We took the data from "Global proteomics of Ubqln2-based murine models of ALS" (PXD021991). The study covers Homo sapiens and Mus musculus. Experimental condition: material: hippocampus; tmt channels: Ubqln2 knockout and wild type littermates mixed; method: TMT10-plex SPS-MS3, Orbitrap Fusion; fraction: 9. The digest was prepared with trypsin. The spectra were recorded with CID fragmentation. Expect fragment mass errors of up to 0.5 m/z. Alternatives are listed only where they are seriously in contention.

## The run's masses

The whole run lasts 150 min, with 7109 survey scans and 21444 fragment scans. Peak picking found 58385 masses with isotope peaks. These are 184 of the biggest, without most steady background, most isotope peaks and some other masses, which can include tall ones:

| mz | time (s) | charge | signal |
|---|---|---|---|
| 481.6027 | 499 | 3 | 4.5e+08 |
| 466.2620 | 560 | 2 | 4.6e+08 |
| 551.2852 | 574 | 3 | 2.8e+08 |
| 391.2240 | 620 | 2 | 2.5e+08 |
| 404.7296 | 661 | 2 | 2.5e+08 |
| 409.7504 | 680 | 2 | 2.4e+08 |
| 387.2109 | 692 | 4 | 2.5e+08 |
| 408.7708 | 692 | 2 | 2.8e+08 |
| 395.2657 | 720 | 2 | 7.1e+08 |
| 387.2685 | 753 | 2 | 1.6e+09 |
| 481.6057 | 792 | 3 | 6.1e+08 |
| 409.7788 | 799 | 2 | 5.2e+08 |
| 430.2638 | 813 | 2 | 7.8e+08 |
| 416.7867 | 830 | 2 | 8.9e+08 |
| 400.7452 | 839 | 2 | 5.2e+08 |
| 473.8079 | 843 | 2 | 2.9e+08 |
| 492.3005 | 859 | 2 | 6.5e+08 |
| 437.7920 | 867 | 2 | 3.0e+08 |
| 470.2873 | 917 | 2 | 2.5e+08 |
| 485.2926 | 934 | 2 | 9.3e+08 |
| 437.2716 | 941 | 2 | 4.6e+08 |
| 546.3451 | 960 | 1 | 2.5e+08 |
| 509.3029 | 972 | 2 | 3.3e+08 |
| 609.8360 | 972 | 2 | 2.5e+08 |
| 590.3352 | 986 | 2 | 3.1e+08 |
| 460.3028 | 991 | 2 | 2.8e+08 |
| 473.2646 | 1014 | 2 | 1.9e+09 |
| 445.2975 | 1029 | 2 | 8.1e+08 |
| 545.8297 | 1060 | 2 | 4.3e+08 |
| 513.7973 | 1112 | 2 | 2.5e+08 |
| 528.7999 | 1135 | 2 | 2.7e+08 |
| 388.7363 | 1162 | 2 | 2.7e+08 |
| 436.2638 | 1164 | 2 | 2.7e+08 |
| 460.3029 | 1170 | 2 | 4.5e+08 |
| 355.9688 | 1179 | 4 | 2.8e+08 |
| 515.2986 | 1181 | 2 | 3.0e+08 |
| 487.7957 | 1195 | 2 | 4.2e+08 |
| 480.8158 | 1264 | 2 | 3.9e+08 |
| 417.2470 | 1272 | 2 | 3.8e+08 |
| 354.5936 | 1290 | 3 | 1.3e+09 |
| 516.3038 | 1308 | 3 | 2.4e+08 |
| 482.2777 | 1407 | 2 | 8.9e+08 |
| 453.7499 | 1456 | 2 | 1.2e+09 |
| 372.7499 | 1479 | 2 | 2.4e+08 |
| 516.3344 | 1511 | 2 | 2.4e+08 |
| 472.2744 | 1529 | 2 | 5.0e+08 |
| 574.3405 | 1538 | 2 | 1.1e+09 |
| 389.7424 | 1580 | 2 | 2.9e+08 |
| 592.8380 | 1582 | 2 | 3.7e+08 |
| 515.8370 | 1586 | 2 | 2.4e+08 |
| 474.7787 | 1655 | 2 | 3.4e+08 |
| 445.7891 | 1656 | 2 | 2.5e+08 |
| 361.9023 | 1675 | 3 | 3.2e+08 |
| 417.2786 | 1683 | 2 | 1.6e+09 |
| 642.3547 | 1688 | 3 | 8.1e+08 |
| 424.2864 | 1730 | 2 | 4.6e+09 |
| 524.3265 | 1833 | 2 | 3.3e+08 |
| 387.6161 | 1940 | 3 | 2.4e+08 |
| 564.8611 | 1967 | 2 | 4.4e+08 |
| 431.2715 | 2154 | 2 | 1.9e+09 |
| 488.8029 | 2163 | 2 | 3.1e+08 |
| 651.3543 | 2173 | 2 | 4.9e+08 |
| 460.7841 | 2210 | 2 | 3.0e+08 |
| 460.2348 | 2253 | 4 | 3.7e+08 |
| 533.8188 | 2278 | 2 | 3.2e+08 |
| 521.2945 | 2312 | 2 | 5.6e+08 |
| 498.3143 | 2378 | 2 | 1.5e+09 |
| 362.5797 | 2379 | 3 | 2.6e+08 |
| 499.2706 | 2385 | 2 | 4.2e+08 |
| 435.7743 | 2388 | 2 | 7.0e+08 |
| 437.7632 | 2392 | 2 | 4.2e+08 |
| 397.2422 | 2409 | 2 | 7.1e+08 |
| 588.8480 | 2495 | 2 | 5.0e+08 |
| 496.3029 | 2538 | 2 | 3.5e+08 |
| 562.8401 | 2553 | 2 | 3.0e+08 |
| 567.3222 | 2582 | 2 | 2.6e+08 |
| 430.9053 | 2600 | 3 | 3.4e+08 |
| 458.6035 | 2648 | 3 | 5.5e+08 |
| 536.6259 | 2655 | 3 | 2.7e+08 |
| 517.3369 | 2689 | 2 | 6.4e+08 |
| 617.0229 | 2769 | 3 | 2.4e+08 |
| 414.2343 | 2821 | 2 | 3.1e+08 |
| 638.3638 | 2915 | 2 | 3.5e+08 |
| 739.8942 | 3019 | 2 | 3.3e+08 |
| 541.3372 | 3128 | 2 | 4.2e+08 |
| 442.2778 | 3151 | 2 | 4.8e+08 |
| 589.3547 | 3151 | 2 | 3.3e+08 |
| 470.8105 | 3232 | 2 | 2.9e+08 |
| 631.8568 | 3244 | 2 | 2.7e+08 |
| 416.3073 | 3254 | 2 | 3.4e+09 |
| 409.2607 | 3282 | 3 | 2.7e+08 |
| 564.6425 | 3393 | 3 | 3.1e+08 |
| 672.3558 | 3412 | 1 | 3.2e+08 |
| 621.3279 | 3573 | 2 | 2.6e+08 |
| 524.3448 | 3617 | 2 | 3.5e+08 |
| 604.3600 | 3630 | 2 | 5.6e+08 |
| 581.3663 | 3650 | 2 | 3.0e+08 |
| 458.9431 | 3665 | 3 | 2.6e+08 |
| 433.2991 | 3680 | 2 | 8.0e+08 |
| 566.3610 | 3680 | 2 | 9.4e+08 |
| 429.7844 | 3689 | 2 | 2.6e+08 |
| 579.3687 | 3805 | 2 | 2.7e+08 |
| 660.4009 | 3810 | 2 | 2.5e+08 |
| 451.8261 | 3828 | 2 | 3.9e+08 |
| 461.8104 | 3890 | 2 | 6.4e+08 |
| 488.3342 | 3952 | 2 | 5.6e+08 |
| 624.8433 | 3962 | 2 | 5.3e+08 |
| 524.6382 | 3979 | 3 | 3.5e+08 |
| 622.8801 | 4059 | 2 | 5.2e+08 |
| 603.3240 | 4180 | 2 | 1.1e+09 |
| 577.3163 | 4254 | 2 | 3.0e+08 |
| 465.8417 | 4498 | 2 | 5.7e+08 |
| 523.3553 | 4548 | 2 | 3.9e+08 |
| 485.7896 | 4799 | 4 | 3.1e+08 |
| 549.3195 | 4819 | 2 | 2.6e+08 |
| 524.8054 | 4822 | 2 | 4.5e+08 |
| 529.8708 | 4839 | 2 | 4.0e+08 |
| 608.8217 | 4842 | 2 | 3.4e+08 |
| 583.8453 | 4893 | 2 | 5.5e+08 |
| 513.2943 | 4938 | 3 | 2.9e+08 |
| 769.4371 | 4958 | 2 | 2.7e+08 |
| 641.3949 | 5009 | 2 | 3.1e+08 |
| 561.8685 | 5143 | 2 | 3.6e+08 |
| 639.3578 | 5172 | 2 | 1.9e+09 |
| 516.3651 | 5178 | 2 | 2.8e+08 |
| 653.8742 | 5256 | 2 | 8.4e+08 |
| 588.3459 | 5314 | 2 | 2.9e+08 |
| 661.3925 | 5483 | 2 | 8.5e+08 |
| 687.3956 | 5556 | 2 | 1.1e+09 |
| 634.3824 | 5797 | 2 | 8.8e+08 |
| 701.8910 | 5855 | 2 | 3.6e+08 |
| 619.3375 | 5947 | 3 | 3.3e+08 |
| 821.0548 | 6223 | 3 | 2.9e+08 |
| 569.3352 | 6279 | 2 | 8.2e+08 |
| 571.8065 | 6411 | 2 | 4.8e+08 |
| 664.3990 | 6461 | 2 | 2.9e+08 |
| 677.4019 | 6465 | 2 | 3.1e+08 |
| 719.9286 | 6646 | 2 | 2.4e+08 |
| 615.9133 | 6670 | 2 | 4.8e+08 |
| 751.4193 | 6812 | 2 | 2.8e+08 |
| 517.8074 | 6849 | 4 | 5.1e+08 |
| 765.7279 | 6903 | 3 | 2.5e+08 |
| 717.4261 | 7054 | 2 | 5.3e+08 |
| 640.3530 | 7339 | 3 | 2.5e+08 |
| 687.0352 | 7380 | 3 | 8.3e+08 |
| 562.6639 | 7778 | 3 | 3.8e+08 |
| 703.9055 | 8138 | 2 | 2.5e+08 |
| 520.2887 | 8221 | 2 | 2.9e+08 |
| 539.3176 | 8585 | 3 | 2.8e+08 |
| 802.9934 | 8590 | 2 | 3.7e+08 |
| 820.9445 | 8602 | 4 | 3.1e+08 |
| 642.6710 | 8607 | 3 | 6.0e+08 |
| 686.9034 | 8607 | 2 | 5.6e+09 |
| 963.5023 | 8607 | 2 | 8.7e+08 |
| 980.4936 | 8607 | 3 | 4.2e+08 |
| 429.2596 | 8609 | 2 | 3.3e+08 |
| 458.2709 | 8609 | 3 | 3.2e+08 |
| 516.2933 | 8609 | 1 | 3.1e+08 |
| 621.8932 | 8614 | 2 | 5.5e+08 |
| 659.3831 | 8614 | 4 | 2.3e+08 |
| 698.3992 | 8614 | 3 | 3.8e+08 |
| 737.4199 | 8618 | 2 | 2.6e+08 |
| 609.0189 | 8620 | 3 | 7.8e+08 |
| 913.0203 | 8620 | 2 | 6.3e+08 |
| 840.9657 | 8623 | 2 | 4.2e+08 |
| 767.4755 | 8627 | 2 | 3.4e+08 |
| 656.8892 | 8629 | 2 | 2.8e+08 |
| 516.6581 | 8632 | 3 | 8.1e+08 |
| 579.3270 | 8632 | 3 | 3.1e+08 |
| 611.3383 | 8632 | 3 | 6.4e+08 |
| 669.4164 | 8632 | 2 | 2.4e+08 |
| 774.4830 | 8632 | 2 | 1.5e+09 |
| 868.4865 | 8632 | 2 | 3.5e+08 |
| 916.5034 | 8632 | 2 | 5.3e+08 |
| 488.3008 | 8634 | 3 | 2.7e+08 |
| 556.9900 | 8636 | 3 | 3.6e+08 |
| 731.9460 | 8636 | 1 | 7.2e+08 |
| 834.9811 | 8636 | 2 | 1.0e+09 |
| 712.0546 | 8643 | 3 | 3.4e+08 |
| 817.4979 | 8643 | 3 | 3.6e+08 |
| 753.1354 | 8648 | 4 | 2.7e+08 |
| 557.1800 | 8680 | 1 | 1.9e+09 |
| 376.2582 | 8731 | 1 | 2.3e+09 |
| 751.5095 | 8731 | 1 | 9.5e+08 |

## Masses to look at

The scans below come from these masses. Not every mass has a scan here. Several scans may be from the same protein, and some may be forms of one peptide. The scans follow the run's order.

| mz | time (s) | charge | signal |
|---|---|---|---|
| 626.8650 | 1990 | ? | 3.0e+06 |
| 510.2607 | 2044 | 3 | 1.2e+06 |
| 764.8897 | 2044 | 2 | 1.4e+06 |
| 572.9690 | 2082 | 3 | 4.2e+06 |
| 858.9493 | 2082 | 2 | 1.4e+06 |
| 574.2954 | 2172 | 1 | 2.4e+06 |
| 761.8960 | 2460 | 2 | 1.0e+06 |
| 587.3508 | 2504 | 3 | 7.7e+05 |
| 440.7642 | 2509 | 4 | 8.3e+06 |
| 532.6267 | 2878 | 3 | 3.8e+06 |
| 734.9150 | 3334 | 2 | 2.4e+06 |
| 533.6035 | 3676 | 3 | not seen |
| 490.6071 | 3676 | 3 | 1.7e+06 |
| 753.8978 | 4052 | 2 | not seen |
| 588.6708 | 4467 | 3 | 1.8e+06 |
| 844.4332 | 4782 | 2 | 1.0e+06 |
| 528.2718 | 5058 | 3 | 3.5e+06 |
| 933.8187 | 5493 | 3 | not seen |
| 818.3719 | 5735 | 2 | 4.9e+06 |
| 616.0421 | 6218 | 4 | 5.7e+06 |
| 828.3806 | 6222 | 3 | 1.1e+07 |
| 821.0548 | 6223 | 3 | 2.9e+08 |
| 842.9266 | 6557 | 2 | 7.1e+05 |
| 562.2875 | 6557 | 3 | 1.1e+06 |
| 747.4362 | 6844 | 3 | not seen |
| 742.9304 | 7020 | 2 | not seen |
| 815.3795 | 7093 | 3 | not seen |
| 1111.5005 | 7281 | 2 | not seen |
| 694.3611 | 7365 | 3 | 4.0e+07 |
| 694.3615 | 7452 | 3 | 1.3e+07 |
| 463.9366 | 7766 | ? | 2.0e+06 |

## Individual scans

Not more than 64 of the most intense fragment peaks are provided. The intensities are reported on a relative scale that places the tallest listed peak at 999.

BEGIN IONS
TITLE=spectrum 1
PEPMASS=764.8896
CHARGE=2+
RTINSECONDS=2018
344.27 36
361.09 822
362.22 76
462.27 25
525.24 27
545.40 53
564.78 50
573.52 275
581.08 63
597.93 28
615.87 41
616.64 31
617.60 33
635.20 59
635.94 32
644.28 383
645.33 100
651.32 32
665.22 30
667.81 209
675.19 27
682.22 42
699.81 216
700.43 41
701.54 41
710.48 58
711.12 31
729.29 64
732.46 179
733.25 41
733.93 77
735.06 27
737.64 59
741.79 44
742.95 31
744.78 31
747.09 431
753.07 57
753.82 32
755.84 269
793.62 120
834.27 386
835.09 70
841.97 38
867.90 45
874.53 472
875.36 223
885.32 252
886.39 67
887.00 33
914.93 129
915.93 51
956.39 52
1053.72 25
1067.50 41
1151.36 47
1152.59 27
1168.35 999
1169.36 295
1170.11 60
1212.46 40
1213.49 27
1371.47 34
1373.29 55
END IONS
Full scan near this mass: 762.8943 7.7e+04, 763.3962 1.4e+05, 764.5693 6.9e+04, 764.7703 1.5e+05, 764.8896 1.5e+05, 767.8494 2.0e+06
Annotated peaks:
y2: 361.09
y2 isotope: 362.22
b4: 644.28
b4 isotope: 645.33
p-H2O++: 755.84
y7: 885.32
y7 isotope: 886.39
y8: 956.39
y9-NH3: 1067.50
b9-NH3: 1151.36
b9: 1168.35
b9 isotope: 1169.36
y10: 1212.46
y10 isotope: 1213.49
Ranked matches:
1. (tmt)-SQQAPPNTDWR: 0.98
From: Protocadherin gamma-C5 (Pcdhgc5, Q91XW9) (or a close relative)

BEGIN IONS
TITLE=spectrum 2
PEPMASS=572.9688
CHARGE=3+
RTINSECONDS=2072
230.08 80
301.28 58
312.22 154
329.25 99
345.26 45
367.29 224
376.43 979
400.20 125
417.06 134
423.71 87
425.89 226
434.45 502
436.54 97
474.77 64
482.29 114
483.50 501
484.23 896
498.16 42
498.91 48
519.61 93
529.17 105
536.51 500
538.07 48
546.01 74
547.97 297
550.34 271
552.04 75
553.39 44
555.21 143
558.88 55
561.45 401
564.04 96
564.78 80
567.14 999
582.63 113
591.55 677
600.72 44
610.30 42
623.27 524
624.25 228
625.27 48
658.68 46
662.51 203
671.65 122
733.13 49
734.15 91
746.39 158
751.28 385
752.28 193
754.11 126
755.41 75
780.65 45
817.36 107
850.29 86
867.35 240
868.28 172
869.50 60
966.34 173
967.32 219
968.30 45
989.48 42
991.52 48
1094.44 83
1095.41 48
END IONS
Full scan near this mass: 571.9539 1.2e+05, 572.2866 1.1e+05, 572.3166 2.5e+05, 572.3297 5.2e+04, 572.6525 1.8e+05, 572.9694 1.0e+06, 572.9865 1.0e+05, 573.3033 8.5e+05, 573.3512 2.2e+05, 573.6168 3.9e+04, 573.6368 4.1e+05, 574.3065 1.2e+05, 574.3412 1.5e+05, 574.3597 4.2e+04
Annotated peaks:
y3++: 312.22
y1 or y4++: 376.43
b8++: 434.45
b9-H2O++: 474.77
y6++: 482.29
b9++: 484.23
b5: 498.16
y2: 536.51
b10++: 547.97
p-H2O+++: 567.14
b11++: 591.55
y8++: 610.30
y3: 623.27
y3 isotope: 624.25
b12-H2O++: 662.51
b12++: 671.65
y4: 751.28
y4 isotope: 752.28
y5: 850.29
b8: 867.35
b8 isotope: 868.28
b9: 966.34
b10: 1094.44
b10 isotope: 1095.41
Ranked matches:
1. NPSAQQQLVQSC(cam)K(tmt): 0.99
From: Talin-2 (Tln2, Q71LX4)

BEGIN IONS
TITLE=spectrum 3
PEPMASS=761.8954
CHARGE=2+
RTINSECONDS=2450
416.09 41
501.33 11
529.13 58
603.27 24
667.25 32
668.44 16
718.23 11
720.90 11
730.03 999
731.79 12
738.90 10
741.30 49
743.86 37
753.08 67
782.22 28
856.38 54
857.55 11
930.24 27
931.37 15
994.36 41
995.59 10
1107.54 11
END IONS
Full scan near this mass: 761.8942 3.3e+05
Annotated peaks:
b2: 416.09
b3: 529.13
y4: 667.25
y4 isotope: 668.44
b5: 741.30
y5: 782.22
b6: 856.38
b6 isotope: 857.55
y7: 994.36
Ranked matches:
1. (tmt)-GEIPDDM(ox)GSK(tmt): 0.90
From: Disks large homolog 1 (Dlg1, Q811D0)

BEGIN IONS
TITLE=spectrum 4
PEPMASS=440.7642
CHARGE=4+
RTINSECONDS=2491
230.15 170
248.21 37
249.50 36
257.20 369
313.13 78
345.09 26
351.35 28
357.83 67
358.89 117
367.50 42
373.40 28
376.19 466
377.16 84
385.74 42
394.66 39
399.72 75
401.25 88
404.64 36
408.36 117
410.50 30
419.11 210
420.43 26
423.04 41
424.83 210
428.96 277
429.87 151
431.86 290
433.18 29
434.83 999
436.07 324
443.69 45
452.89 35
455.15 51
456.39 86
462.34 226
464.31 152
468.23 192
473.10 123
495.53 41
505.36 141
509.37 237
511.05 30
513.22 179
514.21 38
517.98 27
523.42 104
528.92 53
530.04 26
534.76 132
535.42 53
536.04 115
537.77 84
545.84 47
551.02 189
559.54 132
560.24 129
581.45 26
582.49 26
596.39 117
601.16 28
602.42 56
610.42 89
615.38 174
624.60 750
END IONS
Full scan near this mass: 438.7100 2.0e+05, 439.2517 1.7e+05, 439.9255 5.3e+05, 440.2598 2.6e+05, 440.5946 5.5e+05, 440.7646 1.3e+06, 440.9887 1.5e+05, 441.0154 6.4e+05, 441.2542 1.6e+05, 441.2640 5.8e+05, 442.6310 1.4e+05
Annotated peaks:
y2++: 257.20
b2++: 358.89
y1: 376.19
y1 isotope: 377.16
b3++: 408.36
b4-H2O++: 434.83
b5++: 509.37
y2: 513.22
y2 isotope: 514.21
b7++: 624.60
Ranked matches:
1. (tmt)-K(tmt)EVAMTEHK(tmt): 0.95
From: Sodium/potassium-transporting ATPase subunit alpha-3 (Atp1a3, Q6PIC6)

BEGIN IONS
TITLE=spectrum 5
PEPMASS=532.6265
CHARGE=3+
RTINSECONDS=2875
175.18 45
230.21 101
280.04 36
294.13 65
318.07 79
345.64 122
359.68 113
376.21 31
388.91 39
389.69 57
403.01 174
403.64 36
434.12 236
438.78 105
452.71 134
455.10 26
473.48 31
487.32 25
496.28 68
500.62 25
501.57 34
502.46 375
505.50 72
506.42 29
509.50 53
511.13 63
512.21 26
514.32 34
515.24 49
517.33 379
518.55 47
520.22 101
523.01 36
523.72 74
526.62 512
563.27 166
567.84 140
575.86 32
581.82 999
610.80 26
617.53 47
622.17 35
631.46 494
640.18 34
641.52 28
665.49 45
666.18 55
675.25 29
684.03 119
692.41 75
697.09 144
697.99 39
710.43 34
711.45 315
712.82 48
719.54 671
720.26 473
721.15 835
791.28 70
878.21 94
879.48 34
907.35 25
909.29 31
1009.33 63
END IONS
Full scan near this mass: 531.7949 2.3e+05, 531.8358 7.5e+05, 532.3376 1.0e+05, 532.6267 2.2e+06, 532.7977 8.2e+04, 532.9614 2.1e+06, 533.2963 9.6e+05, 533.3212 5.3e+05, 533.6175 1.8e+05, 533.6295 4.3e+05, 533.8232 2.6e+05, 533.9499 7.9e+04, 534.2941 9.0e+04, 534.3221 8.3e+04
Annotated peaks:
y1: 175.18
y2-NH3: 318.07
b2++: 359.68
y3: 434.12
b4++: 452.71
b5++: 517.33
p-H2O+++: 526.62
y4: 563.27
b6++: 581.82
b7++: 631.46
y5: 692.41
b8++: 711.45
y6: 791.28
y7: 878.21
y8: 1009.33
Ranked matches:
1. (tmt)-K(tmt)MSVEEVC(cam)R: 0.99
From: Sodium/potassium-transporting ATPase subunit alpha-3 (Atp1a3, Q6PIC6)

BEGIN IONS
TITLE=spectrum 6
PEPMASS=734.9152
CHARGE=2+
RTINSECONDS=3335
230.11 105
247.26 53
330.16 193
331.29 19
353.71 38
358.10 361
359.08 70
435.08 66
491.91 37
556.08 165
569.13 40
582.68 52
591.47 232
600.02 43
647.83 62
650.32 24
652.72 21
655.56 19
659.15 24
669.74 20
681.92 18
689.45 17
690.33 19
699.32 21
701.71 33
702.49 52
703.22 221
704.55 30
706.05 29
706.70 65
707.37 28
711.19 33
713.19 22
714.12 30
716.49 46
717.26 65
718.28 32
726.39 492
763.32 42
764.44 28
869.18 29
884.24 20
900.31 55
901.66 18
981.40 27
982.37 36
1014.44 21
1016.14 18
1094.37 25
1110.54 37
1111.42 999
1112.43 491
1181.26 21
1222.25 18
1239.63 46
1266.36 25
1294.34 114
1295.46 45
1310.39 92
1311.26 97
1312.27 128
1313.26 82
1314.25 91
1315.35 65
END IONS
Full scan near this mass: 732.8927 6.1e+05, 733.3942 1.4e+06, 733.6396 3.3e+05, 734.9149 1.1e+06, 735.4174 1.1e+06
Annotated peaks:
a1: 330.16
b1: 358.10
y3: 359.08
y9++ or b7++: 556.08
b3: 569.13
b8++: 591.47
y6: 763.32
b5: 869.18
y7: 900.31
b6: 982.37
y8: 1014.44
y9-NH3: 1094.37
b7: 1110.54
y9: 1111.42
y9 isotope: 1112.43
Ranked matches:
1. (tmt)-QPNHYLQALR: 0.99
From: Copine-6 (Cpne6, Q9Z140)

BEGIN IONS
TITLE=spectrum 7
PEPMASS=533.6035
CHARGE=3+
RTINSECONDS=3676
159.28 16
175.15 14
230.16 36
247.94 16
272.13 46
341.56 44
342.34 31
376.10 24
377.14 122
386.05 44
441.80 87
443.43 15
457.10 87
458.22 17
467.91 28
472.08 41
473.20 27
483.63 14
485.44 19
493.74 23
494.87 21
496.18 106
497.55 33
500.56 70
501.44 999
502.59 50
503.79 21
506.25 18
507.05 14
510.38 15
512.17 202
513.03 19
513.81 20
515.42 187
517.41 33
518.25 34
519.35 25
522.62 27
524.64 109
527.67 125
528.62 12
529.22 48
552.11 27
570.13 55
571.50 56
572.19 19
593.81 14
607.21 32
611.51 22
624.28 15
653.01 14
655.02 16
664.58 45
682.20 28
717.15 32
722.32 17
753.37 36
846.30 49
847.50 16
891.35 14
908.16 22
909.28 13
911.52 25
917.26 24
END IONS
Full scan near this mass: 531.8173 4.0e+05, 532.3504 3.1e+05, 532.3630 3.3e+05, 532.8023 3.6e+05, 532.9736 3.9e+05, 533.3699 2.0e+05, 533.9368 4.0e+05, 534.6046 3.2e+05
Annotated peaks:
y2: 272.13
b4++: 377.14
y3: 386.05
b5++: 441.80
y4: 457.10
y4 isotope: 458.22
b2: 496.18
b6++: 515.42
p-H2O+++: 527.67
y5: 570.13
b8++: 607.21
b3: 682.20
y6: 717.15
b4: 753.37
y7: 846.30
y8: 917.26
Ranked matches:
1. (tmt)-EHWAEM(ox)LANPR: 0.99
From: Synaptotagmin-3 (Syt3, O35681)

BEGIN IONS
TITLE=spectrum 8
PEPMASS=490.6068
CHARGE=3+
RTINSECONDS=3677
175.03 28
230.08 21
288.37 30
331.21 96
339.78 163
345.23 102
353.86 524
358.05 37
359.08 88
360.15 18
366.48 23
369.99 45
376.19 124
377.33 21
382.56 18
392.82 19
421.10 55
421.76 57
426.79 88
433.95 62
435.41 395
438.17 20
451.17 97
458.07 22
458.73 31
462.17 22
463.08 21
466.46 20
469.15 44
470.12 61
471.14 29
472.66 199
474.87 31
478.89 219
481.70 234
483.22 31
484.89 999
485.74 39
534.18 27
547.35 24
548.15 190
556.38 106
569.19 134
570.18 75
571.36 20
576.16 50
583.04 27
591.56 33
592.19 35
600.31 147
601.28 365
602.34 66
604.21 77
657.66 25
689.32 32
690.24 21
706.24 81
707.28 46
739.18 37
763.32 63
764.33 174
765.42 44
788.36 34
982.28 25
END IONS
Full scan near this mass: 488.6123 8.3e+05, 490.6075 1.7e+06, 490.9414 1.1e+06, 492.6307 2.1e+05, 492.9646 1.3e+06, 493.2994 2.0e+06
Relative to scan 6, this peptide measures about 0.98 Da heavier. The peaks in common include scan 6's b1, b3 and y3.
Annotated peaks:
y1: 175.03
b4++: 353.86
b1: 358.05
y3: 359.08
y3 isotope: 360.15
b5++: 435.41
y7++: 451.17
y4-H2O: 470.12
p-H2O+++: 484.89
b7++: 556.38
b3: 569.19
y5: 601.28
y5 isotope: 602.34
b4-NH3: 689.32
b4: 706.24
b4 isotope: 707.28
y6: 764.33
y6 isotope: 765.42
Ranked matches:
1. (tmt)-QPNHYLQ(deam)ALR: 0.75
2. (tmt)-QPN(deam)HYLQALR: 0.15
The doubt is over which residue is modified.
From: Copine-6 (Cpne6, Q9Z140)

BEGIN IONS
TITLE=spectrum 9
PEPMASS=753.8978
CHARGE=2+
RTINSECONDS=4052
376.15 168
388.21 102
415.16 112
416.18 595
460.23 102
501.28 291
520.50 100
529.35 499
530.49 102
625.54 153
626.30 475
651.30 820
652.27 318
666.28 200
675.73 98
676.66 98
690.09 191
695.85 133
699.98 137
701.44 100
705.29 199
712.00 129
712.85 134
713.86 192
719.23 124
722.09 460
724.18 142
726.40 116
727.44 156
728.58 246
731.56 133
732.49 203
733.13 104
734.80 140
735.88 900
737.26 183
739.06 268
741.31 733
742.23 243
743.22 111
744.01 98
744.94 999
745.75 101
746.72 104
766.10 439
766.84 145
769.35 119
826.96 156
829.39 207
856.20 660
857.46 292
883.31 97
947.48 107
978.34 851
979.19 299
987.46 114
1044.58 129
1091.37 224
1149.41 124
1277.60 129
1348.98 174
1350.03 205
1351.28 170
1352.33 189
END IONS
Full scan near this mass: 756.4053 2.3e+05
Against scan 3, this peptide measures about 16.00 Da lighter. Recurring here: that scan's b2, b3, b5 and b6. Moved by the same mass: that scan's y4 to 651.30, y5 to 766.10, y7 to 978.34.
Annotated peaks:
y1: 376.15
a2: 388.21
b2: 416.18
a3: 501.28
y3: 520.50
b3: 529.35
b3 isotope: 530.49
b4: 626.30
y4: 651.30
y4 isotope: 652.27
b5: 741.31
b5 isotope: 742.23
p-H2O++: 744.94
y5: 766.10
b6: 856.20
y7: 978.34
y7 isotope: 979.19
b7: 987.46
b8: 1044.58
y8: 1091.37
Ranked matches:
1. (tmt)-GEIPDDMGSK(tmt): 0.99
From: Disks large homolog 1 (Dlg1, Q811D0)

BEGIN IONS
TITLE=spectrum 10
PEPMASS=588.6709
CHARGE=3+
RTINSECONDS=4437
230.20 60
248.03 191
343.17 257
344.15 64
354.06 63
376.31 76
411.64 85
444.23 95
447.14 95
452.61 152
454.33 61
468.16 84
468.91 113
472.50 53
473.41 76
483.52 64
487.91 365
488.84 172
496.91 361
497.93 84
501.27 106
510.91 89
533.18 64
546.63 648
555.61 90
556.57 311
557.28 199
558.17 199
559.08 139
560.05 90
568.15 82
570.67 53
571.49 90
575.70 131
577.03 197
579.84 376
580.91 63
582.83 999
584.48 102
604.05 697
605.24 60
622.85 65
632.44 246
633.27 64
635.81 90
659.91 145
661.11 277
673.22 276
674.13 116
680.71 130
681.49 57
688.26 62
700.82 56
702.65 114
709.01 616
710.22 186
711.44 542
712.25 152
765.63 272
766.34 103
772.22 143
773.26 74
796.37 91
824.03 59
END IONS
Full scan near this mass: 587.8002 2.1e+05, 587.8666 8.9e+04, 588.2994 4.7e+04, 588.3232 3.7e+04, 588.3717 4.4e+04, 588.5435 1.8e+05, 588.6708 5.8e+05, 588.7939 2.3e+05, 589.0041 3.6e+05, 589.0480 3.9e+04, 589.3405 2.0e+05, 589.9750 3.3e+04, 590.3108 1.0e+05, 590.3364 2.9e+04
Annotated peaks:
b2++: 248.03
y3: 343.17
y4: 444.23
b7-H2O++: 487.91
b7++: 496.91
y5: 501.27
b8++: 546.63
y6: 558.17
p-H2O+++: 582.83
b9++: 604.05
b10++: 632.44
b11++: 661.11
y7: 673.22
y7 isotope: 674.13
b12++: 711.44
y8: 772.22
y8 isotope: 773.26
Ranked matches:
1. (tmt)-HQLVLTAVDGGTPAR: 0.99
From: Protocadherin gamma-C5 (Pcdhgc5, Q91XW9)

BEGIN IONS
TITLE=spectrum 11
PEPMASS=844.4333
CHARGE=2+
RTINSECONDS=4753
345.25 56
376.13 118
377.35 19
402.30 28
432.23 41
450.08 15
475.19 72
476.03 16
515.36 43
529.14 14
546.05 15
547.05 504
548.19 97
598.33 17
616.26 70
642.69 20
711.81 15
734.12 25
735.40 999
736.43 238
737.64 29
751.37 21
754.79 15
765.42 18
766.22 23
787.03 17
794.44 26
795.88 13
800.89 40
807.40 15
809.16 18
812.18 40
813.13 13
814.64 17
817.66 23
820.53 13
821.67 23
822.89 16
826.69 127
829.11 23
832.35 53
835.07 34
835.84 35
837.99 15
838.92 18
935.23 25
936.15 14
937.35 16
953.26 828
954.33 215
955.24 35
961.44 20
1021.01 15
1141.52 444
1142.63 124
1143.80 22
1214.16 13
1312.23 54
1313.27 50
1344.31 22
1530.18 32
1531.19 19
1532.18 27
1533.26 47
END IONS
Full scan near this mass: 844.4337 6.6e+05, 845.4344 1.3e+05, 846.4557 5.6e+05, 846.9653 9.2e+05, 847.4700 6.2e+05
Annotated peaks:
b1: 345.25
y1: 376.13
b2: 432.23
y2: 475.19
y2 isotope: 476.03
b3: 547.05
b3 isotope: 548.19
b5-NH3: 734.12
y4: 735.40
y4 isotope: 736.43
b5: 751.37
y5-H2O: 832.35
b7-H2O: 935.23
b7: 953.26
b7 isotope: 954.33
y8: 1141.52
y8 isotope: 1142.63
Ranked matches:
1. (tmt)-DSN(deam)GFSDPYVK(tmt): 0.90
From: Synaptotagmin-3 (Syt3, O35681)

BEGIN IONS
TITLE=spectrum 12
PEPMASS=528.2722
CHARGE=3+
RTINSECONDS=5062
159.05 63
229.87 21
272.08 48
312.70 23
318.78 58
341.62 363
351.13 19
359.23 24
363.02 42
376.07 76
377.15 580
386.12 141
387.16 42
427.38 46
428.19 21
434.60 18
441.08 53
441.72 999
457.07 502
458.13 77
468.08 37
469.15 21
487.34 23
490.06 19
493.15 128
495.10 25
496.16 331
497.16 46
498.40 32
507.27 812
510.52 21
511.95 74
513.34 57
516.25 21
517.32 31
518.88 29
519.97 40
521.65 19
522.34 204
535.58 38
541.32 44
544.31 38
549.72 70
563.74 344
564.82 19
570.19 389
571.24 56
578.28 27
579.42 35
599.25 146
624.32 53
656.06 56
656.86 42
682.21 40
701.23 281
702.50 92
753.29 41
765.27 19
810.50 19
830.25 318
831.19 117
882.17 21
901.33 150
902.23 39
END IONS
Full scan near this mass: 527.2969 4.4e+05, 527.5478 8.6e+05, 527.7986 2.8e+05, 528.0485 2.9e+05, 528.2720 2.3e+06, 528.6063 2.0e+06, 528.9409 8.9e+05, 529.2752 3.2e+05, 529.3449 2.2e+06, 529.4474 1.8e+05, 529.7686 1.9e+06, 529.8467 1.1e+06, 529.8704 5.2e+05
Relative to scan 7, the neutral mass is about 15.99 Da lighter. The peaks in common include scan 7's b3, b4, b4++, b5++, y2, y3, y4 and y5. Shifted by that mass, divided by the ion's charge: that scan's b6++ to 507.27, b8++ to 599.25, y6 to 701.23, y7 to 830.25, y8 to 901.33.
Annotated peaks:
W immonium: 159.05
y2: 272.08
b3++: 341.62
b1: 359.23
b4++: 377.15
y3: 386.12
y3 isotope: 387.16
b5++: 441.72
y4: 457.07
y4 isotope: 458.13
a2: 468.08
b2: 496.16
b2 isotope: 497.16
b6++: 507.27
p-H2O+++: 522.34
y9++: 544.31
b7++: 563.74
y5: 570.19
y5 isotope: 571.24
b8++: 599.25
b3: 682.21
y6: 701.23
b4: 753.29
y7: 830.25
y7 isotope: 831.19
y8: 901.33
y8 isotope: 902.23
Ranked matches:
1. (tmt)-EHWAEMLANPR: 0.99
From: Synaptotagmin-3 (Syt3, O35681)

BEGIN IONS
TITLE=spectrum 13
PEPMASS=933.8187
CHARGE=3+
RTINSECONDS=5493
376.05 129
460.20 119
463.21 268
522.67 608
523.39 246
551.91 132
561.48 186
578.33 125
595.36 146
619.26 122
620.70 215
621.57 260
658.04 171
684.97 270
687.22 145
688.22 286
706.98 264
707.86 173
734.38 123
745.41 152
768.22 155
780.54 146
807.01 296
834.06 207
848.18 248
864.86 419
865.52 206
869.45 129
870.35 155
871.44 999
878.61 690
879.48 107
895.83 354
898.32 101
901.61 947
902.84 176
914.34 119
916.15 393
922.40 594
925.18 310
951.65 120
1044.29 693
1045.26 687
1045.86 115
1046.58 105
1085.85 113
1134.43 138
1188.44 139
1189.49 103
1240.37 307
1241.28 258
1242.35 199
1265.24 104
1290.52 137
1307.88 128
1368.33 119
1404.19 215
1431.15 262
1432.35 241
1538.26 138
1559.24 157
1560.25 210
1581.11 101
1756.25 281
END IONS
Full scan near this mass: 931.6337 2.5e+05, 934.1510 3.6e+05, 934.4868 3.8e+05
Annotated peaks:
y1: 376.05
y9++: 522.67
y11++: 620.70
y12++: 684.97
y5: 688.22
y13++: 734.38
y6: 745.41
b14++: 780.54
b6: 848.18
b16-H2O++: 869.45
y16++: 871.44
b16++: 878.61
y9: 1044.29
y22++: 1134.43
b10: 1188.44
b10 isotope: 1189.49
y11: 1240.37
y11 isotope: 1241.28
Ranked matches:
1. (tmt)-STDSLDGPGEGSVQPVPTTGGPGTK(tmt): 0.99
From: Rho GTPase-activating protein 33 (Arhgap33, Q80YF9)

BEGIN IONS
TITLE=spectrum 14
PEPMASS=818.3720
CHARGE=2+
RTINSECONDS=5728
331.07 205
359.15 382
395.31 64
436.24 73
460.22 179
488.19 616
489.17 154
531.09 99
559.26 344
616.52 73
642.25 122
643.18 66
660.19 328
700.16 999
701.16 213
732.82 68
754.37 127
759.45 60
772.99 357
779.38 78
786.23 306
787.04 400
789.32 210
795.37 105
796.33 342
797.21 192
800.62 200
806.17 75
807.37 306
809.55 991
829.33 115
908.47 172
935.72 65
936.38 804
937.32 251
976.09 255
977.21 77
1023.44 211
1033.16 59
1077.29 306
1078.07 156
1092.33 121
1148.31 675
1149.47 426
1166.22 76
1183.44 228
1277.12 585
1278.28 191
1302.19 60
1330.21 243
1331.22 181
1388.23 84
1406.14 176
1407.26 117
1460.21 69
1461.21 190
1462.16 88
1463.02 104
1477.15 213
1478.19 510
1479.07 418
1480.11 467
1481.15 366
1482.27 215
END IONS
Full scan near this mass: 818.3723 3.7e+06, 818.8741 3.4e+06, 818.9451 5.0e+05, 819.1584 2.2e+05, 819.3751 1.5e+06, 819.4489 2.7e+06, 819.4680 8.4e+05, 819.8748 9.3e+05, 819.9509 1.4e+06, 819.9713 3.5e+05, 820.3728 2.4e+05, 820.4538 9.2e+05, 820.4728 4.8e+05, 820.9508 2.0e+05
Annotated peaks:
a1: 331.07
b1: 359.15
y3-NH3: 436.24
a2: 460.22
b2: 488.19
b2 isotope: 489.17
a3: 531.09
b3: 559.26
b4-H2O: 642.25
b4-H2O isotope: 643.18
b4: 660.19
y5: 700.16
y5 isotope: 701.16
a5: 779.38
b5-H2O: 789.32
b5: 807.37
p-H2O++: 809.55
y6: 829.33
b6: 936.38
b6 isotope: 937.32
y7: 976.09
y7 isotope: 977.21
b7: 1023.44
y8: 1077.29
y9: 1148.31
y9 isotope: 1149.47
b8: 1183.44
y10: 1277.12
y10 isotope: 1278.28
b9: 1330.21
b9 isotope: 1331.22
Ranked matches:
1. (tmt)-EEATFESC(cam)FMR: 0.99
From: Synaptotagmin-12 (Syt12, Q920N7)

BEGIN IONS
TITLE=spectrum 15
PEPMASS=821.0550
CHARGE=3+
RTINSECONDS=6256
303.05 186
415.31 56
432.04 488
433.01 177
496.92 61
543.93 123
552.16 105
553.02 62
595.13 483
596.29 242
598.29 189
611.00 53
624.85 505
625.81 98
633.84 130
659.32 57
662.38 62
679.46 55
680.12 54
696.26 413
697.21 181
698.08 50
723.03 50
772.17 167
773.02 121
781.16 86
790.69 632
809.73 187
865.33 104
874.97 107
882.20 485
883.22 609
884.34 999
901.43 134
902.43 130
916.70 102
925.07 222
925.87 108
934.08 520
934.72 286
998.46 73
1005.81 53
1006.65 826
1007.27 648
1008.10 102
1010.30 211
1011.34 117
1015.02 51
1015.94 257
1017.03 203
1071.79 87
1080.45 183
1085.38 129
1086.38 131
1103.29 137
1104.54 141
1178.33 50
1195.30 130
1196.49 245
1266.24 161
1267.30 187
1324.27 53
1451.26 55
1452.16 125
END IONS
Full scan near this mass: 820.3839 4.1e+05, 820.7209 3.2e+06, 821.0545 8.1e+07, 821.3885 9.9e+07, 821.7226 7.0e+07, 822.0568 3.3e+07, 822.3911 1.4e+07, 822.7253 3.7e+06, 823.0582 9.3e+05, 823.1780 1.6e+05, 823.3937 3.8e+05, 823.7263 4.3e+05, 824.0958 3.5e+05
Annotated peaks:
y2: 303.05
y3: 432.04
y3 isotope: 433.01
b8++: 552.16
y4: 595.13
y4 isotope: 596.29
y9++: 598.29
b9-H2O++: 624.85
b9++: 633.84
b4: 659.32
b10++: 662.38
y10++: 680.12
y5: 696.26
y5 isotope: 697.21
y11++: 723.03
y12++ or b12-H2O++: 781.16
b12++: 790.69
y6-NH3: 865.33
y6: 882.20
b13++: 883.22
b6-NH3: 884.34
b6: 901.43
b14-H2O++: 925.07
b14++: 934.08
b7-H2O: 998.46
b15-H2O++: 1006.65
y7: 1010.30
y7 isotope: 1011.34
b8-H2O: 1085.38
b8-NH3: 1086.38
b8: 1103.29
y9-NH3: 1178.33
y9: 1195.30
Ranked matches:
1. (tmt)-TVNDLEDSYGQQWTYEQR: 0.99
From: Sodium/potassium-transporting ATPase subunit alpha-3 (Atp1a3, Q6PIC6)

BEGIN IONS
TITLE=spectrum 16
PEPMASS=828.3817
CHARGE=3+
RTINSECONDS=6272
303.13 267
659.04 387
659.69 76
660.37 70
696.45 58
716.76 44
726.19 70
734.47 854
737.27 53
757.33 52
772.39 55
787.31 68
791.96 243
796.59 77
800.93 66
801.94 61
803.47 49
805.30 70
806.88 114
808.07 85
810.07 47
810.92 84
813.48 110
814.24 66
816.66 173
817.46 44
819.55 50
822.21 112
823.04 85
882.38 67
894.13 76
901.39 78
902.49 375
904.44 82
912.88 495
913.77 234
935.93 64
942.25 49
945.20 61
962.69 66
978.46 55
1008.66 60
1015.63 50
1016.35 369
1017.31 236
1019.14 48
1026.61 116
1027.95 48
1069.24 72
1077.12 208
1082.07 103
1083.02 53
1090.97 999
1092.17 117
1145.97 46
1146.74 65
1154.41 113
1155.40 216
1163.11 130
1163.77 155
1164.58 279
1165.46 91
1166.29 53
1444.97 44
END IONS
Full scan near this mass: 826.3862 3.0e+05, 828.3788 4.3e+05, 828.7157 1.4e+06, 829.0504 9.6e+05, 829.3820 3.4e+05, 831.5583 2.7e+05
Annotated peaks: none made
Ranked matches: unidentified

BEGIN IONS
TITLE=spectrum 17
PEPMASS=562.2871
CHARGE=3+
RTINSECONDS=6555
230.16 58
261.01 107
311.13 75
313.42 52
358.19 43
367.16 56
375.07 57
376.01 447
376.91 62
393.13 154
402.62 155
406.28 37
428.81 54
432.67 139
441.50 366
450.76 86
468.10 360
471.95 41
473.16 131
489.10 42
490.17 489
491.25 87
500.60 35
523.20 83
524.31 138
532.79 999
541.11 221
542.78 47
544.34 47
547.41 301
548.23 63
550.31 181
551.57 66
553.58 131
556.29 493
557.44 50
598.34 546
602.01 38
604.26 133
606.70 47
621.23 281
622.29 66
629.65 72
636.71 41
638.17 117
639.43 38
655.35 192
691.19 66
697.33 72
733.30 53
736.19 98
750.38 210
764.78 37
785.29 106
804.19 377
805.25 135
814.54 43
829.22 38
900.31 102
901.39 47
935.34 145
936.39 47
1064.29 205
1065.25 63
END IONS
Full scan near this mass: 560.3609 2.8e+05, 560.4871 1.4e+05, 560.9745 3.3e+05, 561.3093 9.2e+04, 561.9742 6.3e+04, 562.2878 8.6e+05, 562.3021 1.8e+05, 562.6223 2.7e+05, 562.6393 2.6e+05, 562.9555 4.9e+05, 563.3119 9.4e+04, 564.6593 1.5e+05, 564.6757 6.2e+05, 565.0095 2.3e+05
Annotated peaks:
y3++: 311.13
y1-H2O: 358.19
y1: 376.01
y1 isotope: 376.91
b5++: 402.62
y5++: 441.50
b6++: 468.10
y2-NH3: 473.16
y2: 490.17
y2 isotope: 491.25
b7++: 532.79
p-H2O+++: 556.29
b8++: 598.34
y3-NH3: 604.26
y3: 621.23
y3 isotope: 622.29
b9++: 655.35
b4: 691.19
y4-NH3: 733.30
y4: 750.38
b5: 804.19
b5 isotope: 805.25
b6: 935.34
b6 isotope: 936.39
b7: 1064.29
b7 isotope: 1065.25
Ranked matches:
1. (tmt)-SMENIMEMNK(tmt): 0.99
From: Disks large homolog 1 (Dlg1, Q811D0)

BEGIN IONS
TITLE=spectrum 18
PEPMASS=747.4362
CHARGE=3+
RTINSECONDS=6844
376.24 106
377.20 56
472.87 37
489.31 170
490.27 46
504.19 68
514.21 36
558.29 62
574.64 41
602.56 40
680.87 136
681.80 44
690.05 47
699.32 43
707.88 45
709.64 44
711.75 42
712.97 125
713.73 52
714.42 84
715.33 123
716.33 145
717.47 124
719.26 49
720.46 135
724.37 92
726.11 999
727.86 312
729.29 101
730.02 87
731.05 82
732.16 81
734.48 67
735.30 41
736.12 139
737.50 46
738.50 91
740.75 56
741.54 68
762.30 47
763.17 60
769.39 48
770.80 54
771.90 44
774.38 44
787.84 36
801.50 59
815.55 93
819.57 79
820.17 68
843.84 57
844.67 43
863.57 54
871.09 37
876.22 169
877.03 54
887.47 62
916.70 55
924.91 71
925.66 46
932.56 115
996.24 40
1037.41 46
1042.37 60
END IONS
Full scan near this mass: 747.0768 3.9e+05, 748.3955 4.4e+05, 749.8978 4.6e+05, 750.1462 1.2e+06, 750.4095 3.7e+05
Annotated peaks:
y1: 376.24
y2: 489.31
y2 isotope: 490.27
b2: 514.21
y3: 602.56
b10++: 712.97
y4: 716.33
y5: 815.55
b12++: 819.57
y13++: 863.57
b13++: 876.22
b14++: 932.56
Ranked matches:
1. (tmt)-RQPPPETIM(ox)EVNLLK(tmt) picked at isotope +1: 0.95
From: Disks large homolog 3 (Dlg3, P70175)

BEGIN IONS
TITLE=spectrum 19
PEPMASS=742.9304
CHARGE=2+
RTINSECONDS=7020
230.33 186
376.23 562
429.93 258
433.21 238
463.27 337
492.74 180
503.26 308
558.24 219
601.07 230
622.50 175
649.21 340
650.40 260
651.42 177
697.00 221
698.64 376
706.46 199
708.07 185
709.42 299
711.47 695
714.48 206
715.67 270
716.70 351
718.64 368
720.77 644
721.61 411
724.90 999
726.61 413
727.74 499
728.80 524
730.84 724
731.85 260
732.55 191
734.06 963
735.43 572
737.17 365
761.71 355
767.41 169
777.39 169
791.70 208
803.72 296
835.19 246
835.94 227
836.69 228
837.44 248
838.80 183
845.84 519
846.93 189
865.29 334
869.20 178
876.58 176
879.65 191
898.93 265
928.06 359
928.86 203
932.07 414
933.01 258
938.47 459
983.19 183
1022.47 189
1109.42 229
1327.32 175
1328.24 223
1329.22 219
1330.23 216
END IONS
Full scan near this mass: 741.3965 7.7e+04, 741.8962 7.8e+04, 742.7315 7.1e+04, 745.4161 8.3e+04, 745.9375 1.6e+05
Annotated peaks:
y1: 376.23
y2: 463.27
b3: 503.26
y3: 649.21
p-H2O++: 734.06
b7: 1022.47
b8: 1109.42
Ranked matches:
1. (tmt)-TTAFSVWSK(tmt): 0.98
From: Endosome/lysosome-associated apoptosis and autophagy regulator 1 (Elapor1, A2AFS3)

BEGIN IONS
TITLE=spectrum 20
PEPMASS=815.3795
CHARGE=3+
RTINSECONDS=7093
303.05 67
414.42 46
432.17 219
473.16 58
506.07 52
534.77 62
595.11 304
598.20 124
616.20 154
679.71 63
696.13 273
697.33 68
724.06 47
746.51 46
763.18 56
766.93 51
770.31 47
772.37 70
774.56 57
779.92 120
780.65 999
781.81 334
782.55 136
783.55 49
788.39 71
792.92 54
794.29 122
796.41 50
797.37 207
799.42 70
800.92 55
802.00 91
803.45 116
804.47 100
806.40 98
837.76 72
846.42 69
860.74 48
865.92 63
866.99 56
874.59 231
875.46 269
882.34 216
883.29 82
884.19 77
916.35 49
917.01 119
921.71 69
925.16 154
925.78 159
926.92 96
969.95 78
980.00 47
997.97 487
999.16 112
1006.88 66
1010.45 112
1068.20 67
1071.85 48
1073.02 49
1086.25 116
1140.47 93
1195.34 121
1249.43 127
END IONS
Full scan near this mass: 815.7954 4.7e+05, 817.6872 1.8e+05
Compared with scan 15, this peptide measures about 17.03 Da lighter. Recurring here: scan 15's y3, y4, y5, y6, y7, y9, y9++ and y10++. Moved by the same mass, divided by the ion's charge: that scan's b8 to 1086.25, b13++ to 874.59, b14++ to 925.78.
Annotated peaks:
y3: 432.17
y4: 595.11
y9++: 598.20
b9-H2O++: 616.20
y10++: 679.71
y5: 696.13
y12++: 780.65
b13-H2O++: 865.92
b13++: 874.59
y6: 882.34
y6 isotope: 883.29
b14-H2O++: 916.35
b14++: 925.78
b15-H2O++: 997.97
b15++: 1006.88
y7: 1010.45
b8: 1086.25
y9: 1195.34
b9: 1249.43
Ranked matches:
1. (tmt)-TVN(-nh3)DLEDSYGQQWTYEQR: 0.60
From: Sodium/potassium-transporting ATPase subunit alpha-3 (Atp1a3, Q6PIC6), if the peptide is right

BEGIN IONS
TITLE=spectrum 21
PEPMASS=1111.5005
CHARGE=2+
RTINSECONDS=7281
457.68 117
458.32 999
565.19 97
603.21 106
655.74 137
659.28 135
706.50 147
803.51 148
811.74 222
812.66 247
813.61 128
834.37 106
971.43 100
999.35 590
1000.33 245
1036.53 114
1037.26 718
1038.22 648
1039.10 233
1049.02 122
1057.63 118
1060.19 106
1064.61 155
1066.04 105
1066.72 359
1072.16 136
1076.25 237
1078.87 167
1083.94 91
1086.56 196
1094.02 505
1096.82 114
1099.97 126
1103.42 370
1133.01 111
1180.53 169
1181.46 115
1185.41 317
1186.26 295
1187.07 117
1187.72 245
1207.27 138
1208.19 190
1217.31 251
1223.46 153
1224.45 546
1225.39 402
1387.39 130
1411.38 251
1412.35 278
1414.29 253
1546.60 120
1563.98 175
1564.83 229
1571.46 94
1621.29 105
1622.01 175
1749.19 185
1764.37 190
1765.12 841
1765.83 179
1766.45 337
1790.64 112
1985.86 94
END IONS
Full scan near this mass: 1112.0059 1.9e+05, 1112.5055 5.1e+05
Annotated peaks:
b2: 458.32
b5: 659.28
b8: 999.35
b8 isotope: 1000.33
y8: 1037.26
p-NH3++: 1103.42
b9: 1185.41
b9 isotope: 1186.26
y9: 1223.46
b11: 1411.38
b12: 1571.46
y15: 1764.37
Ranked matches:
1. (tmt)-LN(deam)GSGPGWWPEC(cam)TC(cam)TNR: 0.65
From: Disks large homolog 3 (Dlg3, P70175), if the peptide is right

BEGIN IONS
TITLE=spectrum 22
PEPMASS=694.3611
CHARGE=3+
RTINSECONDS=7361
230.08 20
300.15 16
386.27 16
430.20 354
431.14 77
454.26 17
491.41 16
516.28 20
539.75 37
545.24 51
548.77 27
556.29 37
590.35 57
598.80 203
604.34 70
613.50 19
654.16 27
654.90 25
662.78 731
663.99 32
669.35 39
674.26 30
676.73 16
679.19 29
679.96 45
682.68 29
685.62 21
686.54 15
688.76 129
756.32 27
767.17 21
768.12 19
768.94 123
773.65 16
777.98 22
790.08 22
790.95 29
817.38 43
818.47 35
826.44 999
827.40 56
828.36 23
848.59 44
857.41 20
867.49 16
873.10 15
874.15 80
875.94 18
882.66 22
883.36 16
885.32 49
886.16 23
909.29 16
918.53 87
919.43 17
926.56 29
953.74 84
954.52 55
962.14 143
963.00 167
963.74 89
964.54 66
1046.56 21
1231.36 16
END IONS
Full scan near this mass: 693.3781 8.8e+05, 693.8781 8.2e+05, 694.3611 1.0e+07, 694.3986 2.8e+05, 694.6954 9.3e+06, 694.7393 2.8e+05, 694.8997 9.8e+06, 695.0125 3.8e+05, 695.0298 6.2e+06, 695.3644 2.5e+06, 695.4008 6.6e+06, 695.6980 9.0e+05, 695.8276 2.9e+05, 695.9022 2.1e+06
Annotated peaks: none made
Ranked matches: no reliable match

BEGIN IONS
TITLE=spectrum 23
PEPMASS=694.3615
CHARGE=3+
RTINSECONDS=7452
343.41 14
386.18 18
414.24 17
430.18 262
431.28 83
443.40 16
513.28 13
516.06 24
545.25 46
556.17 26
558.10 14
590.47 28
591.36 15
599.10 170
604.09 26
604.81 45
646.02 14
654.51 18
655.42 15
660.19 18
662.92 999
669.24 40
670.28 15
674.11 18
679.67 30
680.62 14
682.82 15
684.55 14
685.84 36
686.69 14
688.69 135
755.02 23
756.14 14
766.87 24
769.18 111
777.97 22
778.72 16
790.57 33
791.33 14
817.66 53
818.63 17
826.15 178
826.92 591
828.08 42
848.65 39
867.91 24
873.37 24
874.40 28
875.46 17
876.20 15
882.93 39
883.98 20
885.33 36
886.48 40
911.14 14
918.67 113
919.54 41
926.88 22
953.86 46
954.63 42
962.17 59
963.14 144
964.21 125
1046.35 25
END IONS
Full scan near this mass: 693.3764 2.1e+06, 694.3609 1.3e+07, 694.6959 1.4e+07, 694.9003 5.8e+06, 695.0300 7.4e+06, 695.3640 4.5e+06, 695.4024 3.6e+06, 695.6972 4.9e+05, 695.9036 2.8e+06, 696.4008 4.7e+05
Annotated peaks:
y4: 430.18
y4 isotope: 431.28
y5: 545.25
b4: 556.17
y11++: 599.10
y12++: 662.92
b5: 669.24
b5 isotope: 670.28
b13++: 769.18
b14++: 826.15
y8: 874.40
y8 isotope: 875.46
b15++: 882.93
b7: 885.33
b16++: 918.67
b17++: 953.86
Ranked matches:
1. (tmt)-GVGIISEGNETVEDIAAR plus a sodium ion in place of a proton (+21.982 Da), site not determined: 0.90
From: Sodium/potassium-transporting ATPase subunit alpha-3 (Atp1a3, Q6PIC6) (or a close relative)

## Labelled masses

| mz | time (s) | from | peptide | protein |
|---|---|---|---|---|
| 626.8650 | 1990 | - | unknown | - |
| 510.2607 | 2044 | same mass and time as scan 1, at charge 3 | (tmt)-SQQAPPNTDWR | Pcdhgc5 (or a close relative) |
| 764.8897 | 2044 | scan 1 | (tmt)-SQQAPPNTDWR | Pcdhgc5 (or a close relative) |
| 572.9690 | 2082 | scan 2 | NPSAQQQLVQSC(cam)K(tmt) | Tln2 |
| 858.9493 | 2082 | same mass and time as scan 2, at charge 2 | NPSAQQQLVQSC(cam)K(tmt) | Tln2 |
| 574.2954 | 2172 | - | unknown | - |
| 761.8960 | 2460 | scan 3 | (tmt)-GEIPDDM(ox)GSK(tmt) | Dlg1 |
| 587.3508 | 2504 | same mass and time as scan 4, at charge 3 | (tmt)-K(tmt)EVAMTEHK(tmt) | Atp1a3 |
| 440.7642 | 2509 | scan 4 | (tmt)-K(tmt)EVAMTEHK(tmt) | Atp1a3 |
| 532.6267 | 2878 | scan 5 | (tmt)-K(tmt)MSVEEVC(cam)R | Atp1a3 |
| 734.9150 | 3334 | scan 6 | (tmt)-QPNHYLQALR | Cpne6 |
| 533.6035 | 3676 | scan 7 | (tmt)-EHWAEM(ox)LANPR | Syt3 |
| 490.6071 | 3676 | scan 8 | (tmt)-QPNHYLQ(deam)ALR (site uncertain) | Cpne6 |
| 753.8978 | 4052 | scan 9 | (tmt)-GEIPDDMGSK(tmt) | Dlg1 |
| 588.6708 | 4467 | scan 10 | (tmt)-HQLVLTAVDGGTPAR | Pcdhgc5 |
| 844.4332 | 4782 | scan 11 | (tmt)-DSN(deam)GFSDPYVK(tmt) | Syt3 |
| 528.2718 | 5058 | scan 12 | (tmt)-EHWAEMLANPR | Syt3 |
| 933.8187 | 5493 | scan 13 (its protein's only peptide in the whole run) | (tmt)-STDSLDGPGEGSVQPVPTTGGPGTK(tmt) | Arhgap33 (rests on one peptide) |
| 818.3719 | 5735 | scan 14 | (tmt)-EEATFESC(cam)FMR | Syt12 |
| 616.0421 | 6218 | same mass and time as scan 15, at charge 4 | (tmt)-TVNDLEDSYGQQWTYEQR | Atp1a3 |
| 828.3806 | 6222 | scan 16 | unknown | - |
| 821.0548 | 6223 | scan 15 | (tmt)-TVNDLEDSYGQQWTYEQR | Atp1a3 |
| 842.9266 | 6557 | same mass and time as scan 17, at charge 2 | (tmt)-SMENIMEMNK(tmt) | Dlg1 |
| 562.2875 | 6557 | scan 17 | (tmt)-SMENIMEMNK(tmt) | Dlg1 |
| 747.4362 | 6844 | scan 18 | (tmt)-RQPPPETIM(ox)EVNLLK(tmt) picked at isotope +1 | Dlg3 |
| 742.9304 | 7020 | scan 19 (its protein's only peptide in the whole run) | (tmt)-TTAFSVWSK(tmt) | Elapor1 (rests on one peptide) |
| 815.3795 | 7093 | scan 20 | (tmt)-TVN(-nh3)DLEDSYGQQWTYEQR (uncertain) | Atp1a3, if the peptide is right |
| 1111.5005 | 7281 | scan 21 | (tmt)-LN(deam)GSGPGWWPEC(cam)TC(cam)TNR (uncertain) | Dlg3, if the peptide is right |
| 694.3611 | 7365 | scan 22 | unknown | - |
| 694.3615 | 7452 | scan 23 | (tmt)-GVGIISEGNETVEDIAAR and a sodium ion in place of a proton (+21.982 Da), position not fixed by the fragments | Atp1a3 (or a close relative) |
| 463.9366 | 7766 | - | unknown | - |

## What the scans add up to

- Scans 1 and 10: 2 peptides of Protocadherin gamma-C5 (Pcdhgc5, Q91XW9). These scans cover residues 208-222 and 819-829 of its 944 residues. 1 of the peptides could also come from a close relative.
- Scans 3, 9 and 17: 2 peptides of Disks large homolog 1 (Dlg1, Q811D0). These scans cover residues 669-678 and 835-844 of its 905 residues.
- Scans 4, 5, 15 and 23: 4 peptides of Sodium/potassium-transporting ATPase subunit alpha-3 (Atp1a3, Q6PIC6). These scans cover residues 27-43, 620-637 and 884-901 of its 1013 residues. 1 of the peptides could also come from a close relative. Scan 20 may belong here too.
- Scans 7, 11 and 12: 2 peptides of Synaptotagmin-3 (Syt3, O35681). These scans cover residues 327-337 and 545-555 of its 587 residues.